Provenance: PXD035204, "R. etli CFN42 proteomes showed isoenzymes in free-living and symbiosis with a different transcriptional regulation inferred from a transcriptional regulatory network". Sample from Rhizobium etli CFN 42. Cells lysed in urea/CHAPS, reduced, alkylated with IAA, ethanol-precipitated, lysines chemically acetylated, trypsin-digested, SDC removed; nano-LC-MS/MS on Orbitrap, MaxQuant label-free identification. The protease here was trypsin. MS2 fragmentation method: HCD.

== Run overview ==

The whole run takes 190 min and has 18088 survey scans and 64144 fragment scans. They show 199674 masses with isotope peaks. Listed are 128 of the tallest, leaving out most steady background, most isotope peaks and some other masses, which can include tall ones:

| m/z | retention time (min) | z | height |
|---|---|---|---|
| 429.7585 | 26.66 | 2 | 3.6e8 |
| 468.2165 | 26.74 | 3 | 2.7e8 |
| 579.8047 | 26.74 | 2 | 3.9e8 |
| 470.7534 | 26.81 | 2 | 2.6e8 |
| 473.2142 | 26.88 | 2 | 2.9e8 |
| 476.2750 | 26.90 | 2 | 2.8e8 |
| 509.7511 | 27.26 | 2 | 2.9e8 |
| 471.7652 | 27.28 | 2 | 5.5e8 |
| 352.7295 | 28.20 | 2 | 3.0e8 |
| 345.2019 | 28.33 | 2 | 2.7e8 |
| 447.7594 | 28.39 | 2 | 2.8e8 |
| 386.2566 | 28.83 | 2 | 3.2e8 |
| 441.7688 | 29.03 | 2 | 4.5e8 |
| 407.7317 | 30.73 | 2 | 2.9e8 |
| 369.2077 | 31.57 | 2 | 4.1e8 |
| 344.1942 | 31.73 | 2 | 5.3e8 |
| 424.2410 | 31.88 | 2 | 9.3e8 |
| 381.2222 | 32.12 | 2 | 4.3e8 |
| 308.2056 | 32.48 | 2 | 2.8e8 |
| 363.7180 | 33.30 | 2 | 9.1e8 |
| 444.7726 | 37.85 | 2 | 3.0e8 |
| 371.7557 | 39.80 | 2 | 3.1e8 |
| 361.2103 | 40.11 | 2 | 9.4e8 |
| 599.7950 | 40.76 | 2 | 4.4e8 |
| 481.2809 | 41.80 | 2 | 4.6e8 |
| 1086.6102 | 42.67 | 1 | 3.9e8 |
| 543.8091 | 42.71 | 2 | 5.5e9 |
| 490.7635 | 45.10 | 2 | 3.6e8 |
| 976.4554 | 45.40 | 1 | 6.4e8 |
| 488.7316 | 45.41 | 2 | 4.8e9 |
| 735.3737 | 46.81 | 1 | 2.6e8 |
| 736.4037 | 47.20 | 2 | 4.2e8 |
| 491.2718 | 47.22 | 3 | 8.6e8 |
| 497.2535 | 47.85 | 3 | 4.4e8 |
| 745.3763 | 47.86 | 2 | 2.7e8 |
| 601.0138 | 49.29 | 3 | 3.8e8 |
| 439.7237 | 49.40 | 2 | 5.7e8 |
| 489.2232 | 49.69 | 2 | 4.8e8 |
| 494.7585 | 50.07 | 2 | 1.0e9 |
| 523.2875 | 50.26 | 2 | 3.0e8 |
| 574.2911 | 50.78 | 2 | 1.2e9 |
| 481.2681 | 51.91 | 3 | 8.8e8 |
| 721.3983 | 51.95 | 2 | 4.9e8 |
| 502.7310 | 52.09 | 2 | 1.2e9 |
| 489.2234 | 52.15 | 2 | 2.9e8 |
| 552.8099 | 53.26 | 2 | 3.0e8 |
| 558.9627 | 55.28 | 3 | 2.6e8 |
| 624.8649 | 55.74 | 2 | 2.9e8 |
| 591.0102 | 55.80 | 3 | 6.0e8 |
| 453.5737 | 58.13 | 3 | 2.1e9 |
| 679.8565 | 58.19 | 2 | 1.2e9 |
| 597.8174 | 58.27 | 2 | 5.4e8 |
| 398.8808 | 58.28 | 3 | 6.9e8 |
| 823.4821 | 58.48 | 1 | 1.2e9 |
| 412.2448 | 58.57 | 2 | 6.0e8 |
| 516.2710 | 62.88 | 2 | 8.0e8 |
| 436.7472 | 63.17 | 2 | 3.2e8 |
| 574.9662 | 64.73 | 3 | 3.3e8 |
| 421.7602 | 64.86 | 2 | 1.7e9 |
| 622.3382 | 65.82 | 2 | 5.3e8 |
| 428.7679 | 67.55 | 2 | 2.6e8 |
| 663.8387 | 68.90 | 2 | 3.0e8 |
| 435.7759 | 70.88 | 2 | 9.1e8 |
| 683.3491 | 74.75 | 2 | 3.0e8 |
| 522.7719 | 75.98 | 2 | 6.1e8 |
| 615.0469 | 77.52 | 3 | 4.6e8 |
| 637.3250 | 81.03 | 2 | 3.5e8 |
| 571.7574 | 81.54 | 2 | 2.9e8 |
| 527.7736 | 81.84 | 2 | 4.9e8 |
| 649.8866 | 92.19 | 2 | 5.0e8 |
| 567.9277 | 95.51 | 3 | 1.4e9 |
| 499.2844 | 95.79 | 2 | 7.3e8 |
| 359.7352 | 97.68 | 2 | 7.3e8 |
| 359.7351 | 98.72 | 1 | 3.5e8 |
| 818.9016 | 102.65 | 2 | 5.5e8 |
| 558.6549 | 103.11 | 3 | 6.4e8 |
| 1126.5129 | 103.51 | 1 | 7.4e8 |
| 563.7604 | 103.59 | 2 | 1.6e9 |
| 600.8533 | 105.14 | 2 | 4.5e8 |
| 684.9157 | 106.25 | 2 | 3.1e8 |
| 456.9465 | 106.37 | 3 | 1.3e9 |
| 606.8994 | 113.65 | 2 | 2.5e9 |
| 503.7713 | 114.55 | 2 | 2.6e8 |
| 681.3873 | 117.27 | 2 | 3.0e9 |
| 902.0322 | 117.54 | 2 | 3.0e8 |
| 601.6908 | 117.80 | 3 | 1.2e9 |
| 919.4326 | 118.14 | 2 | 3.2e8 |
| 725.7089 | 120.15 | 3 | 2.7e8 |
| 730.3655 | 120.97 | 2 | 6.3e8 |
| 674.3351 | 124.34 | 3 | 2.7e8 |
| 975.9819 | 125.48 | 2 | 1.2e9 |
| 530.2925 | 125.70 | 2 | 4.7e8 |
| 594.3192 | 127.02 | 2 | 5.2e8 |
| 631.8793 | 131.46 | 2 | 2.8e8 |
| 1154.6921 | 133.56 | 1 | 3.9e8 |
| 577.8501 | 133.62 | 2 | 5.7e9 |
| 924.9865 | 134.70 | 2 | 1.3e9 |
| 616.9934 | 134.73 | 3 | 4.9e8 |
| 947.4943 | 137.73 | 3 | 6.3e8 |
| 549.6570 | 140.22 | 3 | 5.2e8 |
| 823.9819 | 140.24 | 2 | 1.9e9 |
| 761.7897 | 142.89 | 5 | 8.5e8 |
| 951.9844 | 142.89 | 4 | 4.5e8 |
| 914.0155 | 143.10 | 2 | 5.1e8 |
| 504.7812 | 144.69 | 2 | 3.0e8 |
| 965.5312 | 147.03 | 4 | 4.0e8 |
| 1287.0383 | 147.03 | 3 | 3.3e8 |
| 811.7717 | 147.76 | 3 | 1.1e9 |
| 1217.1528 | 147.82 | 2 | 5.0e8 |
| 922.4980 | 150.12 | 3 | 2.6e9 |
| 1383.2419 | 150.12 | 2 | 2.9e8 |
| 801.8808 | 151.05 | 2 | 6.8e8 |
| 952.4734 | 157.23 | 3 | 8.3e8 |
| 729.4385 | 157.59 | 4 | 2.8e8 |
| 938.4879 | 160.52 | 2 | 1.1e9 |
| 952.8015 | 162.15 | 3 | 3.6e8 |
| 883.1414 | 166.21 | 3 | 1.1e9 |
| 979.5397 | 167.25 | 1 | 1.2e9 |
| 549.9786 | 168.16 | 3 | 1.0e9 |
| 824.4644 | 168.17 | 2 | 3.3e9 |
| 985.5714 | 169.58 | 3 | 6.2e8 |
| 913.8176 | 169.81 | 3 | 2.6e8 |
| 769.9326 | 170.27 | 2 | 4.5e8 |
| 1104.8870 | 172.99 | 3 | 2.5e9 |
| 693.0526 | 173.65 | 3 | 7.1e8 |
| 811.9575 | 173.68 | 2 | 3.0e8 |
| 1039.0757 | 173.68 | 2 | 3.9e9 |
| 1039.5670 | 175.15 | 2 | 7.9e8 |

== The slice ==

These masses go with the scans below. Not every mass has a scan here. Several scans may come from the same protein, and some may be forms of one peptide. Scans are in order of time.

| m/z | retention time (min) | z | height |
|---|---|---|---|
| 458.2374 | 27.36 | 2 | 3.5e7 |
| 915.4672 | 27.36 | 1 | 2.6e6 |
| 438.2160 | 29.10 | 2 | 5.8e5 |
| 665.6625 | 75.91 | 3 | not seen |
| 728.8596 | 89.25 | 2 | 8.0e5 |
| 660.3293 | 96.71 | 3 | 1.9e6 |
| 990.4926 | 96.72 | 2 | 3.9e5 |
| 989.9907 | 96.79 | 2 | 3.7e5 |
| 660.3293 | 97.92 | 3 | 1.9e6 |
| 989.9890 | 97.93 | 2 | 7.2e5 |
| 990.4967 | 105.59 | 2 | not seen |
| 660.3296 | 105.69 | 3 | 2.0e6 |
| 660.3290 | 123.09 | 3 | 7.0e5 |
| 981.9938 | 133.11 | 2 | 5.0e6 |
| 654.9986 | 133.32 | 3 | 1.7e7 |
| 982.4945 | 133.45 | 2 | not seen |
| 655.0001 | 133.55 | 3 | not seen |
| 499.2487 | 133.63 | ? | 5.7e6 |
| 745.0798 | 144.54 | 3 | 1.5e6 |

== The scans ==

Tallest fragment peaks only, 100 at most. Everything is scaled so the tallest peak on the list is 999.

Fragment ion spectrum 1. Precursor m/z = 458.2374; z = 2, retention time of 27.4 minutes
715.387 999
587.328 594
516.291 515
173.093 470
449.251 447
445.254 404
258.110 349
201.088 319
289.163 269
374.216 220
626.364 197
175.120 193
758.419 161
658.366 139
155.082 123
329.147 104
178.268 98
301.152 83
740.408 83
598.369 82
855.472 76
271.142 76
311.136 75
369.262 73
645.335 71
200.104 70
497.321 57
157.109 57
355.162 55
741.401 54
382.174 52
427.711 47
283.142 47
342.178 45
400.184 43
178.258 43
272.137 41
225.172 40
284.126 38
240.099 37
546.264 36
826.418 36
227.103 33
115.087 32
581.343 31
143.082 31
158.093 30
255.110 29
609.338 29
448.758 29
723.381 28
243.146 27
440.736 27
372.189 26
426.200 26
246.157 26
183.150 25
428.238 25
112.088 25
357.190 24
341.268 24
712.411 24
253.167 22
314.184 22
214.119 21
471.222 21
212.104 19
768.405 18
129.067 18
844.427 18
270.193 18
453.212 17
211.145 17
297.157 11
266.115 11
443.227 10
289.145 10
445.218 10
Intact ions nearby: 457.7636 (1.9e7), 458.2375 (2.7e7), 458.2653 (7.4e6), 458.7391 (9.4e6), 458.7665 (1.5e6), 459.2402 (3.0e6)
Top hit: AEGAAAAGAAR - 99%
From: Hypothetical conserved protein (RHE_CH03404, Q2K4S5)
Annotation: y9 715.387 | y7 587.328 | y6 516.291 | a2 173.093 | y5 445.254 | b3 258.110 | b2 201.088 | y4 374.216 | y1 175.120 | y8 658.366 | b4 329.147 | a4 301.152 | int. GAAA 271.142 | b4-18 311.136 | int. GAA 200.104 | y1-18 157.109 | b5-18 382.174 | b5 400.184 | b3-18 240.099 | y10-18 826.418 | int. AA-28 115.087 | int. AA 143.082 | y1-17 158.093 | a5 372.189 | y2 246.157 | R-17 immonium 112.088 | y4-17 357.190 | int. AAA 214.119 | b6 471.222 | int. GA 129.067 | y10 844.427 | b6-18 453.212 | a6 443.227
Another precursor seems to contribute: RLVQENR/2 at m/z 457.76, with b2 270.193 | y2 289.163 | b3 369.262 | b4 497.321 | y4 546.264 | b5 626.364 | y5 645.335 | b6 740.408 | y6 758.419

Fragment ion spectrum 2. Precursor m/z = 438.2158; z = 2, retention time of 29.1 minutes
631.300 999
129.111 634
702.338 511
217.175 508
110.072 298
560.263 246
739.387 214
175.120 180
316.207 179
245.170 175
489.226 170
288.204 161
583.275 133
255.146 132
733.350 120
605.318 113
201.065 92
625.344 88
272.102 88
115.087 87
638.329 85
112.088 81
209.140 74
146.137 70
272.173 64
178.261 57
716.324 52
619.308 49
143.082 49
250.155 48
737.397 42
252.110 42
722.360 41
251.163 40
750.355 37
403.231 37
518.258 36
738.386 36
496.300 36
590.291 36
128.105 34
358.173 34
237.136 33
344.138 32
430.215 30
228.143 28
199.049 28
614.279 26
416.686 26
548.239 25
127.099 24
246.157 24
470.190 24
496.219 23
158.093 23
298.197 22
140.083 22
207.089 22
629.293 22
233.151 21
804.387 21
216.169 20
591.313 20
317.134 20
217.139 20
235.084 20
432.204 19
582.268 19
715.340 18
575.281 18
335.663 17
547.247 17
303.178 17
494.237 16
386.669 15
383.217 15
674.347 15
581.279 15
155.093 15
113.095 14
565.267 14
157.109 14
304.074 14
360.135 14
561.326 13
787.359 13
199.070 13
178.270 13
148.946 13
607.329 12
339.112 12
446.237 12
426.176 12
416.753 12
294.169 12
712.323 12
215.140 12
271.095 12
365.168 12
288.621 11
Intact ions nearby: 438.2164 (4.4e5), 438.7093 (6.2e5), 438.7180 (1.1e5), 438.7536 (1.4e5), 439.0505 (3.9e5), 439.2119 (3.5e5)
Top hit: AANTDDIR - 90%
From: Hypothetical conserved protein (RHE_CH03404, Q2K4S5)
Annotation: y1 175.120 | y2 288.204 | y6 733.350 | a2 115.087 | R-17 immonium 112.088 | y6-17 716.324 | y5 619.308 | b2 143.082 | y3 403.231 | y4 518.258 | b4 358.173 | y1-17 158.093 | y7 804.387 | y6-18 715.340 | y1-18 157.109 | y7-17 787.359

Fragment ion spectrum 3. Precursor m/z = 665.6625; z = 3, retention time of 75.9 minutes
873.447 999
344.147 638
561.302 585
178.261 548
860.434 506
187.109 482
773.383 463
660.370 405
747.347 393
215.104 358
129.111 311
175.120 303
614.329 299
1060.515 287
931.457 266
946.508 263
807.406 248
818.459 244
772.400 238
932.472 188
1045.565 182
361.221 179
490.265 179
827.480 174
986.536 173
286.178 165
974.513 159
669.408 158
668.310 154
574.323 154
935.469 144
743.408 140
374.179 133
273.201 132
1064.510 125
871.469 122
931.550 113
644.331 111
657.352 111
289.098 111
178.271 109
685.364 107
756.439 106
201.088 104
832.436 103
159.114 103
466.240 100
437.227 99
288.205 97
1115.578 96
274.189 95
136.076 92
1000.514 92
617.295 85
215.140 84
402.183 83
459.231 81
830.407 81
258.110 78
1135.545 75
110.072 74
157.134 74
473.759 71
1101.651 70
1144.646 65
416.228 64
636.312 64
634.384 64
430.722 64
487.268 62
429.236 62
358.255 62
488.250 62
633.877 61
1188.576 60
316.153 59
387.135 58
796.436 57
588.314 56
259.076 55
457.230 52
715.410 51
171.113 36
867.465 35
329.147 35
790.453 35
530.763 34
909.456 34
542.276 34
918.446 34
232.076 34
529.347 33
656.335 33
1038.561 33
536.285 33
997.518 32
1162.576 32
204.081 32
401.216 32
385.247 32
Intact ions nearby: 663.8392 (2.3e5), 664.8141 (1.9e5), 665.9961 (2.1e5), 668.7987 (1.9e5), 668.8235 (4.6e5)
Top hit: RISEM[+15.9949]GGLAEQM[+15.9949]VAESVR - 99%
From: Phosphate-specific transport system accessory protein PhoU (phoU, Q2KCV4)
Annotation: y5 561.302 | b8 860.434 | y6 660.370 | b7 747.347 | y1 175.120 | b10 1060.515 | y7 807.406 | y3 361.221 | y4 490.265 | b12^2 668.310 | y8 935.469 | y7-64 743.408 | b7^2 374.179 | y9 1064.510 | y8-64 871.469 | y12-18^2 644.331 | a8 832.436 | b9^2 466.240 | y2 274.189 | y9-64 1000.514 | y8-18^2 459.231 | y10 1135.545 | b8^2 430.722 | b11 1188.576 | int. ESV 316.153 | b8-64 796.436 | b9-18^2 457.230 | int. AEQ 329.147 | b10^2 530.763 | y8-17 918.446

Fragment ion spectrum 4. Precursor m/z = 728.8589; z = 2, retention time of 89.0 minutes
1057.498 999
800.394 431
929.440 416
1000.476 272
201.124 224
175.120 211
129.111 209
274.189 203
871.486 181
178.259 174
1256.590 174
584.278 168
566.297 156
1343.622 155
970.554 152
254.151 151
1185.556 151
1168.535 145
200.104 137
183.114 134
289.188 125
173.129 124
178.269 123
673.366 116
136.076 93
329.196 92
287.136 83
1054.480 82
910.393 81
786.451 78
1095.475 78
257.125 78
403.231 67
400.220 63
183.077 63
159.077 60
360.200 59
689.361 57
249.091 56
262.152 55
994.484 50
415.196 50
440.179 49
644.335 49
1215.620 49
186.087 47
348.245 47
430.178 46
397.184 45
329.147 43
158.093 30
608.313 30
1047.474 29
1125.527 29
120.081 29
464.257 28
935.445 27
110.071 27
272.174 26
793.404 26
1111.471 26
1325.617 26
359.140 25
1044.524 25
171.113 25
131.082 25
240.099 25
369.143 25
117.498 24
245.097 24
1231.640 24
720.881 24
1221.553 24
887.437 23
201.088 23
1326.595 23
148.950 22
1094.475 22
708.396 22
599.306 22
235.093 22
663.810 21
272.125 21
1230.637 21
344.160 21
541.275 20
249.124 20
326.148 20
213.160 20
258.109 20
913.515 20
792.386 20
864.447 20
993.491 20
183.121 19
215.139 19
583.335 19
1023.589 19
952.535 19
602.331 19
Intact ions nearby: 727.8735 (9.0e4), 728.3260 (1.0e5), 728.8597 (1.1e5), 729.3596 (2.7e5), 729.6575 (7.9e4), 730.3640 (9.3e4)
Top hit: ISAQGAEAYYEVR - 99%
From: Hypothetical conserved protein (RHE_CH03404, Q2K4S5)
Annotation: y9 1057.498 | y6 800.394 | y7 929.440 | y8 1000.476 | b2 201.124 | y1 175.120 | y2 274.189 | y11 1256.590 | y10-18^2 584.278 | y4 566.297 | y12 1343.622 | b3-18 254.151 | y10 1185.556 | y10-17 1168.535 | int. AQ 200.104 | b2-18 183.114 | a2 173.129 | Y immonium 136.076 | int. SAQ 287.136 | b10 1054.480 | int. AQG 257.125 | y3 403.231 | b4 400.220 | int. AE-18 183.077 | int. SA 159.077 | int. QG 186.087 | int. GAEA 329.147 | y1-17 158.093 | y12-18 1325.617 | int. SA-28 131.082 | int. GAE-18 240.099 | int. AE 201.088 | y12-17 1326.595 | y12-17^2 663.810 | int. AEA 272.125 | int. SAQG 344.160 | int. GAE 258.109

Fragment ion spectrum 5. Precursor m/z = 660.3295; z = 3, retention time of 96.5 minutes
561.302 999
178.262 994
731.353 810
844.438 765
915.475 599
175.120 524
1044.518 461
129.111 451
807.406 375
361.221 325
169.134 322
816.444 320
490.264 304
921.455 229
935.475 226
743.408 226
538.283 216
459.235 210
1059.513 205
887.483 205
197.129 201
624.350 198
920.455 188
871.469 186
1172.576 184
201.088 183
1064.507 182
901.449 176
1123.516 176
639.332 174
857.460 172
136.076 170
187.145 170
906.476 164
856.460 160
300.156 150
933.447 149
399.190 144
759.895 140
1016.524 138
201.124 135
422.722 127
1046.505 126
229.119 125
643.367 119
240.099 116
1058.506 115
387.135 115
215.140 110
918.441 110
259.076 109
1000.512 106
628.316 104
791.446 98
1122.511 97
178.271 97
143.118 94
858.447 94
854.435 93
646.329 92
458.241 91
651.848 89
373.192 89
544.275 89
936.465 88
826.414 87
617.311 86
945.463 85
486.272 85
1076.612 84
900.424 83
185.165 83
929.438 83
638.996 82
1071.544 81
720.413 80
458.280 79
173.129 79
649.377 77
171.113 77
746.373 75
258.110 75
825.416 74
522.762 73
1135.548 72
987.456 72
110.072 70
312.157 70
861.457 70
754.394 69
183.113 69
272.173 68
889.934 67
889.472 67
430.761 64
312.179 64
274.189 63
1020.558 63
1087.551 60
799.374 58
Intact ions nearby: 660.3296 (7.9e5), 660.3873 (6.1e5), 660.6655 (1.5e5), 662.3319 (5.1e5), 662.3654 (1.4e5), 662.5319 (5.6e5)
Relative to scan 3, this peptide measures about 16.00 Da lighter. The peaks in common include that scan's y1, y2, y3, y4, y5, y7, y9 and y10. Shifted by that mass, divided by the ion's charge: that scan's b7 to 731.353, b8 to 844.438, b8^2 to 422.722, b9^2 to 458.241, b10 to 1044.518.
Top hit: RISEMGGLAEQM[+15.9949]VAESVR - 99%
From: Phosphate-specific transport system accessory protein PhoU (phoU, Q2KCV4)
Annotation: y5 561.302 | b7 731.353 | b8 844.438 | b9 915.475 | y1 175.120 | b10 1044.518 | y7 807.406 | y3 361.221 | a8 816.444 | y4 490.264 | y7-64 743.408 | y8-18^2 459.235 | a9 887.483 | y8-64 871.469 | b11 1172.576 | int. AE 201.088 | y9 1064.507 | p-64^3 13C 639.332 | b5-18^2 300.156 | a10 1016.524 | int. IS 201.124 | b8^2 422.722 | y9-18 1046.505 | int. EQ-18 240.099 | y8-17 918.441 | y9-64 1000.512 | int. GL-28 143.118 | b9^2 458.241 | y5-17 544.275 | b5 617.311 | b4 486.272 | p-64^3 638.996 | y10-64 1071.544 | int. IS-28 173.129 | int. GL 171.113 | int. EQ 258.110 | b10^2 522.762 | y10 1135.548 | int. IS-18 183.113 | y2 274.189

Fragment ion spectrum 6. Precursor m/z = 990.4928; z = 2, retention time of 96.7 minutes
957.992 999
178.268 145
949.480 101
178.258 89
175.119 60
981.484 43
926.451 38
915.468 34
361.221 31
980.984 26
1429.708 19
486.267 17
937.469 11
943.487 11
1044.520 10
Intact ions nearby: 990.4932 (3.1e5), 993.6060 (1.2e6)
Top hit: RISEMGGLAEQM[+15.9949]VAESVR with an M+1 precursor - 90%
From: Phosphate-specific transport system accessory protein PhoU (phoU, Q2KCV4)
Annotation: p-64^2 957.992 | y1 175.119 | p-17^2 981.484 | b9 915.468 | y3 361.221 | p-18^2 980.984 | y14-64 1429.708 | b4 486.267 | b10 1044.520

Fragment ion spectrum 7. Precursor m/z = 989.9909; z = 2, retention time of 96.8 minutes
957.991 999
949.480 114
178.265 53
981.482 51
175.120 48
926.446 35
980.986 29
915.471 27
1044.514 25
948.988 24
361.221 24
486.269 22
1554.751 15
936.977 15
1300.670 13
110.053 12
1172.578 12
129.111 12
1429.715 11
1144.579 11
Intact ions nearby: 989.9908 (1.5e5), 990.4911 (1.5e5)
Same neutral mass as scan 5, at another charge and at about the same time. Shared peaks include scan 5's b4, b9, b10, b11, y1 and y3.
Top hit: RISEMGGLAEQM[+15.9949]VAESVR - 90%
From: Phosphate-specific transport system accessory protein PhoU (phoU, Q2KCV4)
Annotation: p-64^2 957.991 | p-17^2 981.482 | y1 175.120 | p-18^2 980.986 | b9 915.471 | b10 1044.514 | y3 361.221 | b4 486.269 | b11 1172.578 | y14-64 1429.715 | a11 1144.579

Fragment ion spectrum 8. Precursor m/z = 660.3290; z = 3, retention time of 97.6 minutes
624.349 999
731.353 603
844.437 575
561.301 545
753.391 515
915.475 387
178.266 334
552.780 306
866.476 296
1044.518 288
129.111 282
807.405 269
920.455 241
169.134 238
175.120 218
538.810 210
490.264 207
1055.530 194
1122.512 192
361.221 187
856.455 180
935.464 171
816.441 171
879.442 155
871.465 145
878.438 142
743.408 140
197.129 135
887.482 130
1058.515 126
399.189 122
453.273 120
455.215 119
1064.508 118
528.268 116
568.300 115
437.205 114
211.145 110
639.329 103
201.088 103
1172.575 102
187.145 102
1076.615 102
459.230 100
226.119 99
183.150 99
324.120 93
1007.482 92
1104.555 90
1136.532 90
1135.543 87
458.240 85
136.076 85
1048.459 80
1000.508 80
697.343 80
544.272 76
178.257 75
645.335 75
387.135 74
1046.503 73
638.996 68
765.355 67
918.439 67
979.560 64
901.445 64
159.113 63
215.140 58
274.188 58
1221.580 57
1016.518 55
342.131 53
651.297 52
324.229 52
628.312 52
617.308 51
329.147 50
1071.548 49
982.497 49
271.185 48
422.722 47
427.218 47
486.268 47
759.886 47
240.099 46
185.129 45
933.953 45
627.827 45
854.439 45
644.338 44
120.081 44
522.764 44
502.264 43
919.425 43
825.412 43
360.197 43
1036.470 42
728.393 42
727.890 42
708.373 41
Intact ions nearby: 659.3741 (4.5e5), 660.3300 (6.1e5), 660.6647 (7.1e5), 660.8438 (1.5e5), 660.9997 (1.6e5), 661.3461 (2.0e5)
Same precursor as scan 5. Shared peaks include scan 5's y1, y2, y3, y4, y5, y7, y9 and y10.
Top hit: RISEMGGLAEQM[+15.9949]VAESVR - 99%
From: Phosphate-specific transport system accessory protein PhoU (phoU, Q2KCV4)
Annotation: b7 731.353 | b8 844.437 | y5 561.301 | b9 915.475 | b10 1044.518 | y7 807.405 | y1 175.120 | y4 490.264 | y3 361.221 | y8 935.464 | a8 816.441 | y8-64 871.465 | y7-64 743.408 | a9 887.482 | y9 1064.508 | p-64^3 13C 639.329 | b11 1172.575 | y8-18^2 459.230 | y10 1135.543 | b9^2 458.240 | y9-64 1000.508 | y5-17 544.272 | y9-18 1046.503 | p-64^3 638.996 | y8-17 918.439 | y2 274.188 | a10 1016.518 | b5 617.308 | int. AEQ 329.147 | y10-64 1071.548 | b8^2 422.722 | b4 486.268 | b10^2 522.764

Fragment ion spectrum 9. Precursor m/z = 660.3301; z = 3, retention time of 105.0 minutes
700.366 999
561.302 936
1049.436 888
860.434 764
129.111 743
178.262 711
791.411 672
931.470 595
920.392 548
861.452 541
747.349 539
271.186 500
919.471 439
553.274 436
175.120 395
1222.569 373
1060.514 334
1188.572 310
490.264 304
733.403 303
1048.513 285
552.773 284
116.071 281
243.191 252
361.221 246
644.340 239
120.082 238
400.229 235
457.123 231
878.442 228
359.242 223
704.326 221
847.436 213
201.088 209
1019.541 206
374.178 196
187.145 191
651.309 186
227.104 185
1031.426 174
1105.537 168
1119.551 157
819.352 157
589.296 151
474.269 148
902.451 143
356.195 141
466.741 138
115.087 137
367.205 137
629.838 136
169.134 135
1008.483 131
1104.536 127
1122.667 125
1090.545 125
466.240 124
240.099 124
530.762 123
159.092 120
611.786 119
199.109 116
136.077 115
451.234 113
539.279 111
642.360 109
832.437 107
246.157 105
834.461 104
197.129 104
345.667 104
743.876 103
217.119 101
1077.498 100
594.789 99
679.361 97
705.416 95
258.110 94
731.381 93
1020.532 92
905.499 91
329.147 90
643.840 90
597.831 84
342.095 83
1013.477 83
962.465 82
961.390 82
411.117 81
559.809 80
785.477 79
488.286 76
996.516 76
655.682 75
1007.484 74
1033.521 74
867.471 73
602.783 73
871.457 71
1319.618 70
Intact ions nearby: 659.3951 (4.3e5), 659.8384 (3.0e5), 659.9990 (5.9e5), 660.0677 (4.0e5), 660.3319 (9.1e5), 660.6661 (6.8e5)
Same precursor as scan 5, but 8 min later. A modification may sit on another residue here, which would move the fragments between the two sites. The peaks in common include that scan's y1, y3, y4 and y5.
Top hit: RISEM[+15.9949]GGLAEQMVAESVR - 99%
From: Phosphate-specific transport system accessory protein PhoU (phoU, Q2KCV4)
Annotation: y5 561.302 | b8 860.434 | y7 791.411 | b9 931.470 | b7 747.349 | y8 919.471 | y1 175.120 | b10 1060.514 | b11 1188.572 | y4 490.264 | y9 1048.513 | y3 361.221 | b7^2 374.178 | b12-18^2 651.309 | y10 1119.551 | y8-17 902.451 | b9^2 13C 466.741 | b9^2 466.240 | b10^2 530.762 | y8-18^2 451.234 | y6-18 642.360 | a8 832.437 | b6^2 345.667 | b11^2 594.789 | int. AEQ 329.147 | b10-64 996.516 | b9-64 867.471 | b12 1319.618

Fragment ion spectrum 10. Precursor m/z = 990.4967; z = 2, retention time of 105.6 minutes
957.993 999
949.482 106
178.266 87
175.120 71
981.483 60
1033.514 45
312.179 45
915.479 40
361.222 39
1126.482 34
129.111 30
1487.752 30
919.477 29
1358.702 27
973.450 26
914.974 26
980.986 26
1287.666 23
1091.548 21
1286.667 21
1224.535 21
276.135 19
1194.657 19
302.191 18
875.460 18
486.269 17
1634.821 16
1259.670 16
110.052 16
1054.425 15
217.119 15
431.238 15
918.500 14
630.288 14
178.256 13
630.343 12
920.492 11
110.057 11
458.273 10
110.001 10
Top hit: RISEMGGLAEQM[+15.9949]VAESVR with an M+1 precursor - 40%; else RISEM[+15.9949]GGLAEQMVAESVR with an M+1 precursor - 15%; else something else - 45%
From: Phosphate-specific transport system accessory protein PhoU (phoU, Q2KCV4), if the peptide is right
Annotation, assuming the first: p-64^2 957.993 | y1 175.120 | p-17^2 981.483 | b9 915.479 | y3 361.222 | a1 129.111 | p-18^2 980.986 | b4 486.269 | a4 458.273

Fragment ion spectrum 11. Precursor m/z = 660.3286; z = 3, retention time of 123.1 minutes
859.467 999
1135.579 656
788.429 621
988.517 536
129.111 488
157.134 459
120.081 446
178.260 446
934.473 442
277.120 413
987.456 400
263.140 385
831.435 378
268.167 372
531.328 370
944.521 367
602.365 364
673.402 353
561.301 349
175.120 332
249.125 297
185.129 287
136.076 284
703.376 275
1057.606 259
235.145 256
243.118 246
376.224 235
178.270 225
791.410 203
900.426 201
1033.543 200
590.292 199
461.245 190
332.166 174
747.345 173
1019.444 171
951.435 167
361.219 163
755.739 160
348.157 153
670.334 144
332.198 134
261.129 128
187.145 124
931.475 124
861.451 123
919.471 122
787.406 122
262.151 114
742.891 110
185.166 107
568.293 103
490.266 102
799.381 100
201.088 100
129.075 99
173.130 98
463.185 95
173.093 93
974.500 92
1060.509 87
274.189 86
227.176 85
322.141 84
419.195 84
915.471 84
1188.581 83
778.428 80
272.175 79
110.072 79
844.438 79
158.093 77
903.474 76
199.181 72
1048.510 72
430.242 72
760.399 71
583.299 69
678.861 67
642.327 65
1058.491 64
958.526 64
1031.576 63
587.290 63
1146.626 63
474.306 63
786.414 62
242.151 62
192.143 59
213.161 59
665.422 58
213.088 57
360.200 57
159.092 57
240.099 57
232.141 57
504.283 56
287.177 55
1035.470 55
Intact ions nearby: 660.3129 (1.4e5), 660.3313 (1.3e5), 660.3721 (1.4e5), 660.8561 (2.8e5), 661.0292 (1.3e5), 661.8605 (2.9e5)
The same precursor as scan 8, but 26 min later. A modification may sit on another residue here, which would move the fragments between the two sites. Shared peaks include that scan's y1, y2, y3, y4 and y5.
Top hit: RISEM[+15.9949]GGLAEQMVAESVR - 90%
From: Phosphate-specific transport system accessory protein PhoU (phoU, Q2KCV4)
Annotation: a1 129.111 | y5 561.301 | y1 175.120 | y7 791.410 | b7 747.345 | y3 361.219 | b9 931.475 | y8 919.471 | y4 490.266 | b10 1060.509 | y2 274.189 | b11 1188.581 | y1-17 158.093 | a9 903.474 | y9 1048.510

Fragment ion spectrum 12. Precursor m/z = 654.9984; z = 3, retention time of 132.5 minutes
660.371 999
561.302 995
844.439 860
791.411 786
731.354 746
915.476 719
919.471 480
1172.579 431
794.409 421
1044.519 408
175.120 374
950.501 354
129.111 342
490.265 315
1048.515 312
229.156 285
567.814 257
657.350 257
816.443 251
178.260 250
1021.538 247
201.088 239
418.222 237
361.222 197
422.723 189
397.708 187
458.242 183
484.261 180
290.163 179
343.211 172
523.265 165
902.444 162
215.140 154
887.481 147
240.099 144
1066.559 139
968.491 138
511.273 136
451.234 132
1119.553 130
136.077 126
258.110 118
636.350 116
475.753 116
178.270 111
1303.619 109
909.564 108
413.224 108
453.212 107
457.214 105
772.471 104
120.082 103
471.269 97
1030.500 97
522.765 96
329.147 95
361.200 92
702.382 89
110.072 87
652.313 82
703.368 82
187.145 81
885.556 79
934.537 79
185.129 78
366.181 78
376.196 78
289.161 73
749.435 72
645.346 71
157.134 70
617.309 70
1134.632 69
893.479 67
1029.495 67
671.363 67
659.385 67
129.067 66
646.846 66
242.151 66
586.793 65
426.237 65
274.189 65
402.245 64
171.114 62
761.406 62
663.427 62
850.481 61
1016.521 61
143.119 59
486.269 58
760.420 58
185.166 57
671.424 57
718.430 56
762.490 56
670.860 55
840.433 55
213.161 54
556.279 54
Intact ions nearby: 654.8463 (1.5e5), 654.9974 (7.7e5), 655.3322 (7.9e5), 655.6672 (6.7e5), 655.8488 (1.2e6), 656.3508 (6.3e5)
Compared with scan 11, the neutral mass is about 15.99 Da lighter. Shared peaks include scan 11's y1, y2, y3, y4, y5, y7, y8 and y9. Moved by the same mass: that scan's b7 to 731.354, b9 to 915.476, b10 to 1044.519, b11 to 1172.579.
Top hit: RISEMGGLAEQMVAESVR - 99%
From: Phosphate-specific transport system accessory protein PhoU (phoU, Q2KCV4)
Annotation: y6 660.371 | y5 561.302 | b8 844.439 | y7 791.411 | b7 731.354 | b9 915.476 | y8 919.471 | b11 1172.579 | b10 1044.519 | y1 175.120 | y4 490.265 | y9 1048.515 | a8 816.443 | int. AE 201.088 | y3 361.222 | b8^2 422.723 | b9^2 458.242 | y3-18 343.211 | y8-17 902.444 | a9 887.481 | int. EQ-18 240.099 | y8-18^2 451.234 | y10 1119.553 | int. EQ 258.110 | b12 1303.619 | y9-18 1030.500 | b10^2 522.765 | int. AEQ 329.147 | b12^2 652.313 | int. LA 185.129 | b7^2 366.181 | int. LA-28 157.134 | b5 617.309 | int. GLA 242.151 | b11^2 586.793 | y2 274.189 | int. GL 171.114 | a10 1016.521 | int. GL-28 143.119 | b4 486.269

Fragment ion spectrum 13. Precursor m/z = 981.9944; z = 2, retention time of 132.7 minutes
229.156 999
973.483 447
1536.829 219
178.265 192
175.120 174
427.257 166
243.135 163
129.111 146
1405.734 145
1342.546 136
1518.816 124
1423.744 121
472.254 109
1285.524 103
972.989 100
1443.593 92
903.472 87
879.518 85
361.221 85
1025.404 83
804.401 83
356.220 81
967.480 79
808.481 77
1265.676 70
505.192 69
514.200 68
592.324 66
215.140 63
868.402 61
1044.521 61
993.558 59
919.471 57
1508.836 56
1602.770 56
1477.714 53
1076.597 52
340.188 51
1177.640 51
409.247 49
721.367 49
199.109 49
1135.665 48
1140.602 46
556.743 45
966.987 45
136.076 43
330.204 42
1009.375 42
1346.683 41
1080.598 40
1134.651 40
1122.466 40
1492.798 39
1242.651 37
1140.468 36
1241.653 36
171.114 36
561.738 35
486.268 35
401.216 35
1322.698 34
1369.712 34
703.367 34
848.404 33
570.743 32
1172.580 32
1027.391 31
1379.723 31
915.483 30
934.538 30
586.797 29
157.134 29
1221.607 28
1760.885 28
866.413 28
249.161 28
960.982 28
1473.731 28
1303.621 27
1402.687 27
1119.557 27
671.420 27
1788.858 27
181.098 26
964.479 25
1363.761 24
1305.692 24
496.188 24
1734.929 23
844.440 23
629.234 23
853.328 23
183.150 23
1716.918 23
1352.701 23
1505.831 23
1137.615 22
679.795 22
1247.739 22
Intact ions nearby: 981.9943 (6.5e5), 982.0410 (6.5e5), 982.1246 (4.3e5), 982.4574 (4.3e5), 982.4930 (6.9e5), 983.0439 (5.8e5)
Same neutral mass as scan 12, in a different charge state and at about the same time. Recurring here: scan 12's b10, b11, b11^2, b12, y1, y3, y8 and y10.
Top hit: RISEMGGLAEQMVAESVR - 99%
From: Phosphate-specific transport system accessory protein PhoU (phoU, Q2KCV4)
Annotation: p-17^2 973.483 | y1 175.120 | y4-18 472.254 | p-18^2 972.989 | y3 361.221 | b10 1044.521 | y8 919.471 | b15 1602.770 | y14 1477.714 | y13 1346.683 | b4 486.268 | b11 1172.580 | b9 915.483 | b11^2 586.797 | a17 1760.885 | b14 1473.731 | b12 1303.621 | b13 1402.687 | y10 1119.557 | b17 1788.858 | b8 844.440

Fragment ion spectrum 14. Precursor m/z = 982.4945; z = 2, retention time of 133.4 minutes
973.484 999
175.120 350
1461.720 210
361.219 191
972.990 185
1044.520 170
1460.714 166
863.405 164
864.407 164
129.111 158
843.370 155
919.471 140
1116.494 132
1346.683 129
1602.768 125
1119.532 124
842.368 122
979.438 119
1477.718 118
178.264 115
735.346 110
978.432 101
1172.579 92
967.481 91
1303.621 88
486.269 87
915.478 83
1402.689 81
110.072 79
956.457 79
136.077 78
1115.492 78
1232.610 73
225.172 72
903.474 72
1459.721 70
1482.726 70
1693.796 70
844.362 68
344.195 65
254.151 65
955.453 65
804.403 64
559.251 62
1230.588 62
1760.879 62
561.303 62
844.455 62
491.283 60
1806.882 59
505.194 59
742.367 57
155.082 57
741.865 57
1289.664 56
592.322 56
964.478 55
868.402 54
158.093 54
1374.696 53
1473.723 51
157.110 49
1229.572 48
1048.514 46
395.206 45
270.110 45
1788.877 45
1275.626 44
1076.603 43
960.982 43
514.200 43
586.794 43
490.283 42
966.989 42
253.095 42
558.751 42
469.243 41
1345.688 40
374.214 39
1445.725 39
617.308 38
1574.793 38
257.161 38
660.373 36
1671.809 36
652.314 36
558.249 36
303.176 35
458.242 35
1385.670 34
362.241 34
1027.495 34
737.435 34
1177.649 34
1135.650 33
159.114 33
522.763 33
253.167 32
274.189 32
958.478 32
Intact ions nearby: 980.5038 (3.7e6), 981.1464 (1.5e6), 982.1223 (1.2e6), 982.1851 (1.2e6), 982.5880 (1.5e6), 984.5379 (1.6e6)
Top hit: RISEMGGLAEQMVAESVR with an M+1 precursor - 99%
From: Phosphate-specific transport system accessory protein PhoU (phoU, Q2KCV4)
Annotation: p-17^2 973.484 | y1 175.120 | y14-18 13C2 1461.720 | y3 361.219 | p-18^2 972.990 | b10 1044.520 | y14-18 13C 1460.714 | y8 919.471 | y13 1346.683 | b15 1602.768 | y14 1477.718 | b11 1172.579 | b12 1303.621 | b4 486.269 | b9 915.478 | b13 1402.689 | y14-18 1459.721 | y16 1693.796 | y3-17 344.195 | a17 1760.879 | y5 561.303 | y17 1806.882 | y12 1289.664 | y1-17 158.093 | a13 1374.696 | b14 1473.723 | y1-18 157.110 | y9 1048.514 | b17 1788.877 | a12 1275.626 | b11^2 586.794 | b4-17 469.243 | a14 1445.725 | b5 617.308 | y2-17 257.161 | y6 660.373 | b12^2 652.314 | b9^2 458.242 | b13-17 1385.670 | b10-17 1027.495 | b10^2 522.763 | b2-17 253.167 | y2 274.189

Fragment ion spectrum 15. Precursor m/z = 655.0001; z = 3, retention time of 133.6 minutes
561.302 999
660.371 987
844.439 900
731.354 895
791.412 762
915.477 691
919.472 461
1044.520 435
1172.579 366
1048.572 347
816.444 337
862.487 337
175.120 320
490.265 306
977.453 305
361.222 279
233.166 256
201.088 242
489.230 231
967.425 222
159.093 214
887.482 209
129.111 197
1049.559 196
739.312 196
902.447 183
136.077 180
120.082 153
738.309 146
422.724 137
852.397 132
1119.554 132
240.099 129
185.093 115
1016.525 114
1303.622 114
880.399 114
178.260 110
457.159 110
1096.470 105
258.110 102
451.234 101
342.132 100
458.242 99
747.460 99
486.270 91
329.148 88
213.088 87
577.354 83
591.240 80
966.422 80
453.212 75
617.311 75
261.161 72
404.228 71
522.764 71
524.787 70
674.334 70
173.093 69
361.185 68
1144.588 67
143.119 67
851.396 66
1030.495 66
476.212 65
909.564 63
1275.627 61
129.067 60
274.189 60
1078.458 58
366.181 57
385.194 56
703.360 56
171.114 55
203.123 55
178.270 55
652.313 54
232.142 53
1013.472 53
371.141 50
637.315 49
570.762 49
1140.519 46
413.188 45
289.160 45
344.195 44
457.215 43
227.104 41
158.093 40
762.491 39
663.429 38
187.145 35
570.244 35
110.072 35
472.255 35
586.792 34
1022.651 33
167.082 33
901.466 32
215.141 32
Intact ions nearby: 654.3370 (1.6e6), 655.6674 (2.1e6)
Same neutral mass as scan 13, in a different charge state. Recurring here: scan 13's b10, b11, b11^2, b12, y1, y3, y8 and y10.
Top hit: RISEMGGLAEQMVAESVR - 99%
From: Phosphate-specific transport system accessory protein PhoU (phoU, Q2KCV4)
Annotation: y5 561.302 | y6 660.371 | b8 844.439 | b7 731.354 | y7 791.412 | b9 915.477 | y8 919.472 | b10 1044.520 | b11 1172.579 | a8 816.444 | y1 175.120 | y4 490.265 | y3 361.222 | int. AE 201.088 | a9 887.482 | y8-17 902.447 | b8^2 422.724 | y10 1119.554 | int. EQ-18 240.099 | a10 1016.525 | b12 1303.622 | int. EQ 258.110 | y8-18^2 451.234 | b9^2 458.242 | b4 486.270 | int. AEQ 329.148 | b5 617.311 | b10^2 522.764 | b6 674.334 | int. AE-28 173.093 | a11 1144.588 | int. GL-28 143.119 | y9-18 1030.495 | a12 1275.627 | y2 274.189 | b7^2 366.181 | a7 703.360 | int. GL 171.114 | b12^2 652.313 | y3-17 344.195 | y1-17 158.093 | y4-18 472.255 | b11^2 586.792 | y8-18 901.466

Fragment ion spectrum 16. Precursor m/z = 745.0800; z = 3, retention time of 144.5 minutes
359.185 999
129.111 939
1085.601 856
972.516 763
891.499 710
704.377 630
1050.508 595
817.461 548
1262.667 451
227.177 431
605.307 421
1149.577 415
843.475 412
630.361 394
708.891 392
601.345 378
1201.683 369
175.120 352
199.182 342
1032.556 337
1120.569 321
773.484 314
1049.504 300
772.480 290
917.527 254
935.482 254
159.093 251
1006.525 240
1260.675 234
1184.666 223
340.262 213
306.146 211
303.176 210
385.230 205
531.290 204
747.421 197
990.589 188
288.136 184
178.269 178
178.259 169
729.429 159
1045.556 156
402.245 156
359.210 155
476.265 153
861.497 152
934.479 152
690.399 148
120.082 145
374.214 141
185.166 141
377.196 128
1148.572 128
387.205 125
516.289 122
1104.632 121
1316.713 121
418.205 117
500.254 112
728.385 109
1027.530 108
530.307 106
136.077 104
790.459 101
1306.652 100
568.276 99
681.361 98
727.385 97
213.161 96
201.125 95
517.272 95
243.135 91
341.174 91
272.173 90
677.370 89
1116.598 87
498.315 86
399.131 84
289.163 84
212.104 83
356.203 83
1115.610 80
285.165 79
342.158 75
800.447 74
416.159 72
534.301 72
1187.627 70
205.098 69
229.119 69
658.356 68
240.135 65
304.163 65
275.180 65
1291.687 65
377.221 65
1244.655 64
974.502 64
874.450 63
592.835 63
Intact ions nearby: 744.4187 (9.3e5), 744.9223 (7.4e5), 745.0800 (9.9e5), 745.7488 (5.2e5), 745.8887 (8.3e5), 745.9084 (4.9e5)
Top hit: none found
A peptide near this m/z would explain some peaks: IILVDGEFAGAINR/2 at m/z 744.42, with y1 175.120 | b2 227.177 | y2 289.163 | b3 340.262 | y3 402.245 | y5 530.307 | y6 601.345 | y9 934.479 | y10 1049.504 | y11 1148.572

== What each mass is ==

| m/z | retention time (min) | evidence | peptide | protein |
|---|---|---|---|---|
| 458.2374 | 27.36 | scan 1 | AEGAAAAGAAR | Hypothetical conserved protein (Q2K4S5) |
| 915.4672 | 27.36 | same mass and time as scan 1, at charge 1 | AEGAAAAGAAR | Hypothetical conserved protein (Q2K4S5) |
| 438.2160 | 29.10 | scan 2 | AANTDDIR | Hypothetical conserved protein (Q2K4S5) |
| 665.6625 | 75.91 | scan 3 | RISEM[+15.9949]GGLAEQM[+15.9949]VAESVR | phoU |
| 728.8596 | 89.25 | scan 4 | ISAQGAEAYYEVR | Hypothetical conserved protein (Q2K4S5) |
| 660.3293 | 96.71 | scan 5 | RISEMGGLAEQM[+15.9949]VAESVR | phoU |
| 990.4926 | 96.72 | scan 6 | RISEMGGLAEQM[+15.9949]VAESVR with an M+1 precursor | phoU |
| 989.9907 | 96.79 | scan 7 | RISEMGGLAEQM[+15.9949]VAESVR | phoU |
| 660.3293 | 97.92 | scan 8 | RISEMGGLAEQM[+15.9949]VAESVR | phoU |
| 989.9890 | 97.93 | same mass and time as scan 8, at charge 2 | RISEMGGLAEQM[+15.9949]VAESVR | phoU |
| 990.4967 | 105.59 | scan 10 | RISEMGGLAEQM[+15.9949]VAESVR with an M+1 precursor (only a guess) | phoU, if the peptide is right |
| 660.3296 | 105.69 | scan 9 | RISEM[+15.9949]GGLAEQMVAESVR | phoU |
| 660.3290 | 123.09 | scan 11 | RISEM[+15.9949]GGLAEQMVAESVR | phoU |
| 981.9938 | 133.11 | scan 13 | RISEMGGLAEQMVAESVR | phoU |
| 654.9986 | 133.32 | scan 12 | RISEMGGLAEQMVAESVR | phoU |
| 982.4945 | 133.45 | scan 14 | RISEMGGLAEQMVAESVR with an M+1 precursor | phoU |
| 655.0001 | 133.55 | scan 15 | RISEMGGLAEQMVAESVR | phoU |
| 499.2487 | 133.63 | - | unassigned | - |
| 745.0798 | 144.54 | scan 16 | unassigned | - |

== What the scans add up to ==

- Scans 1, 2 and 4: 3 peptides of Hypothetical conserved protein (RHE_CH03404, Q2K4S5). These scans cover residues 2-9, 30-42 and 65-75 of its 112 residues.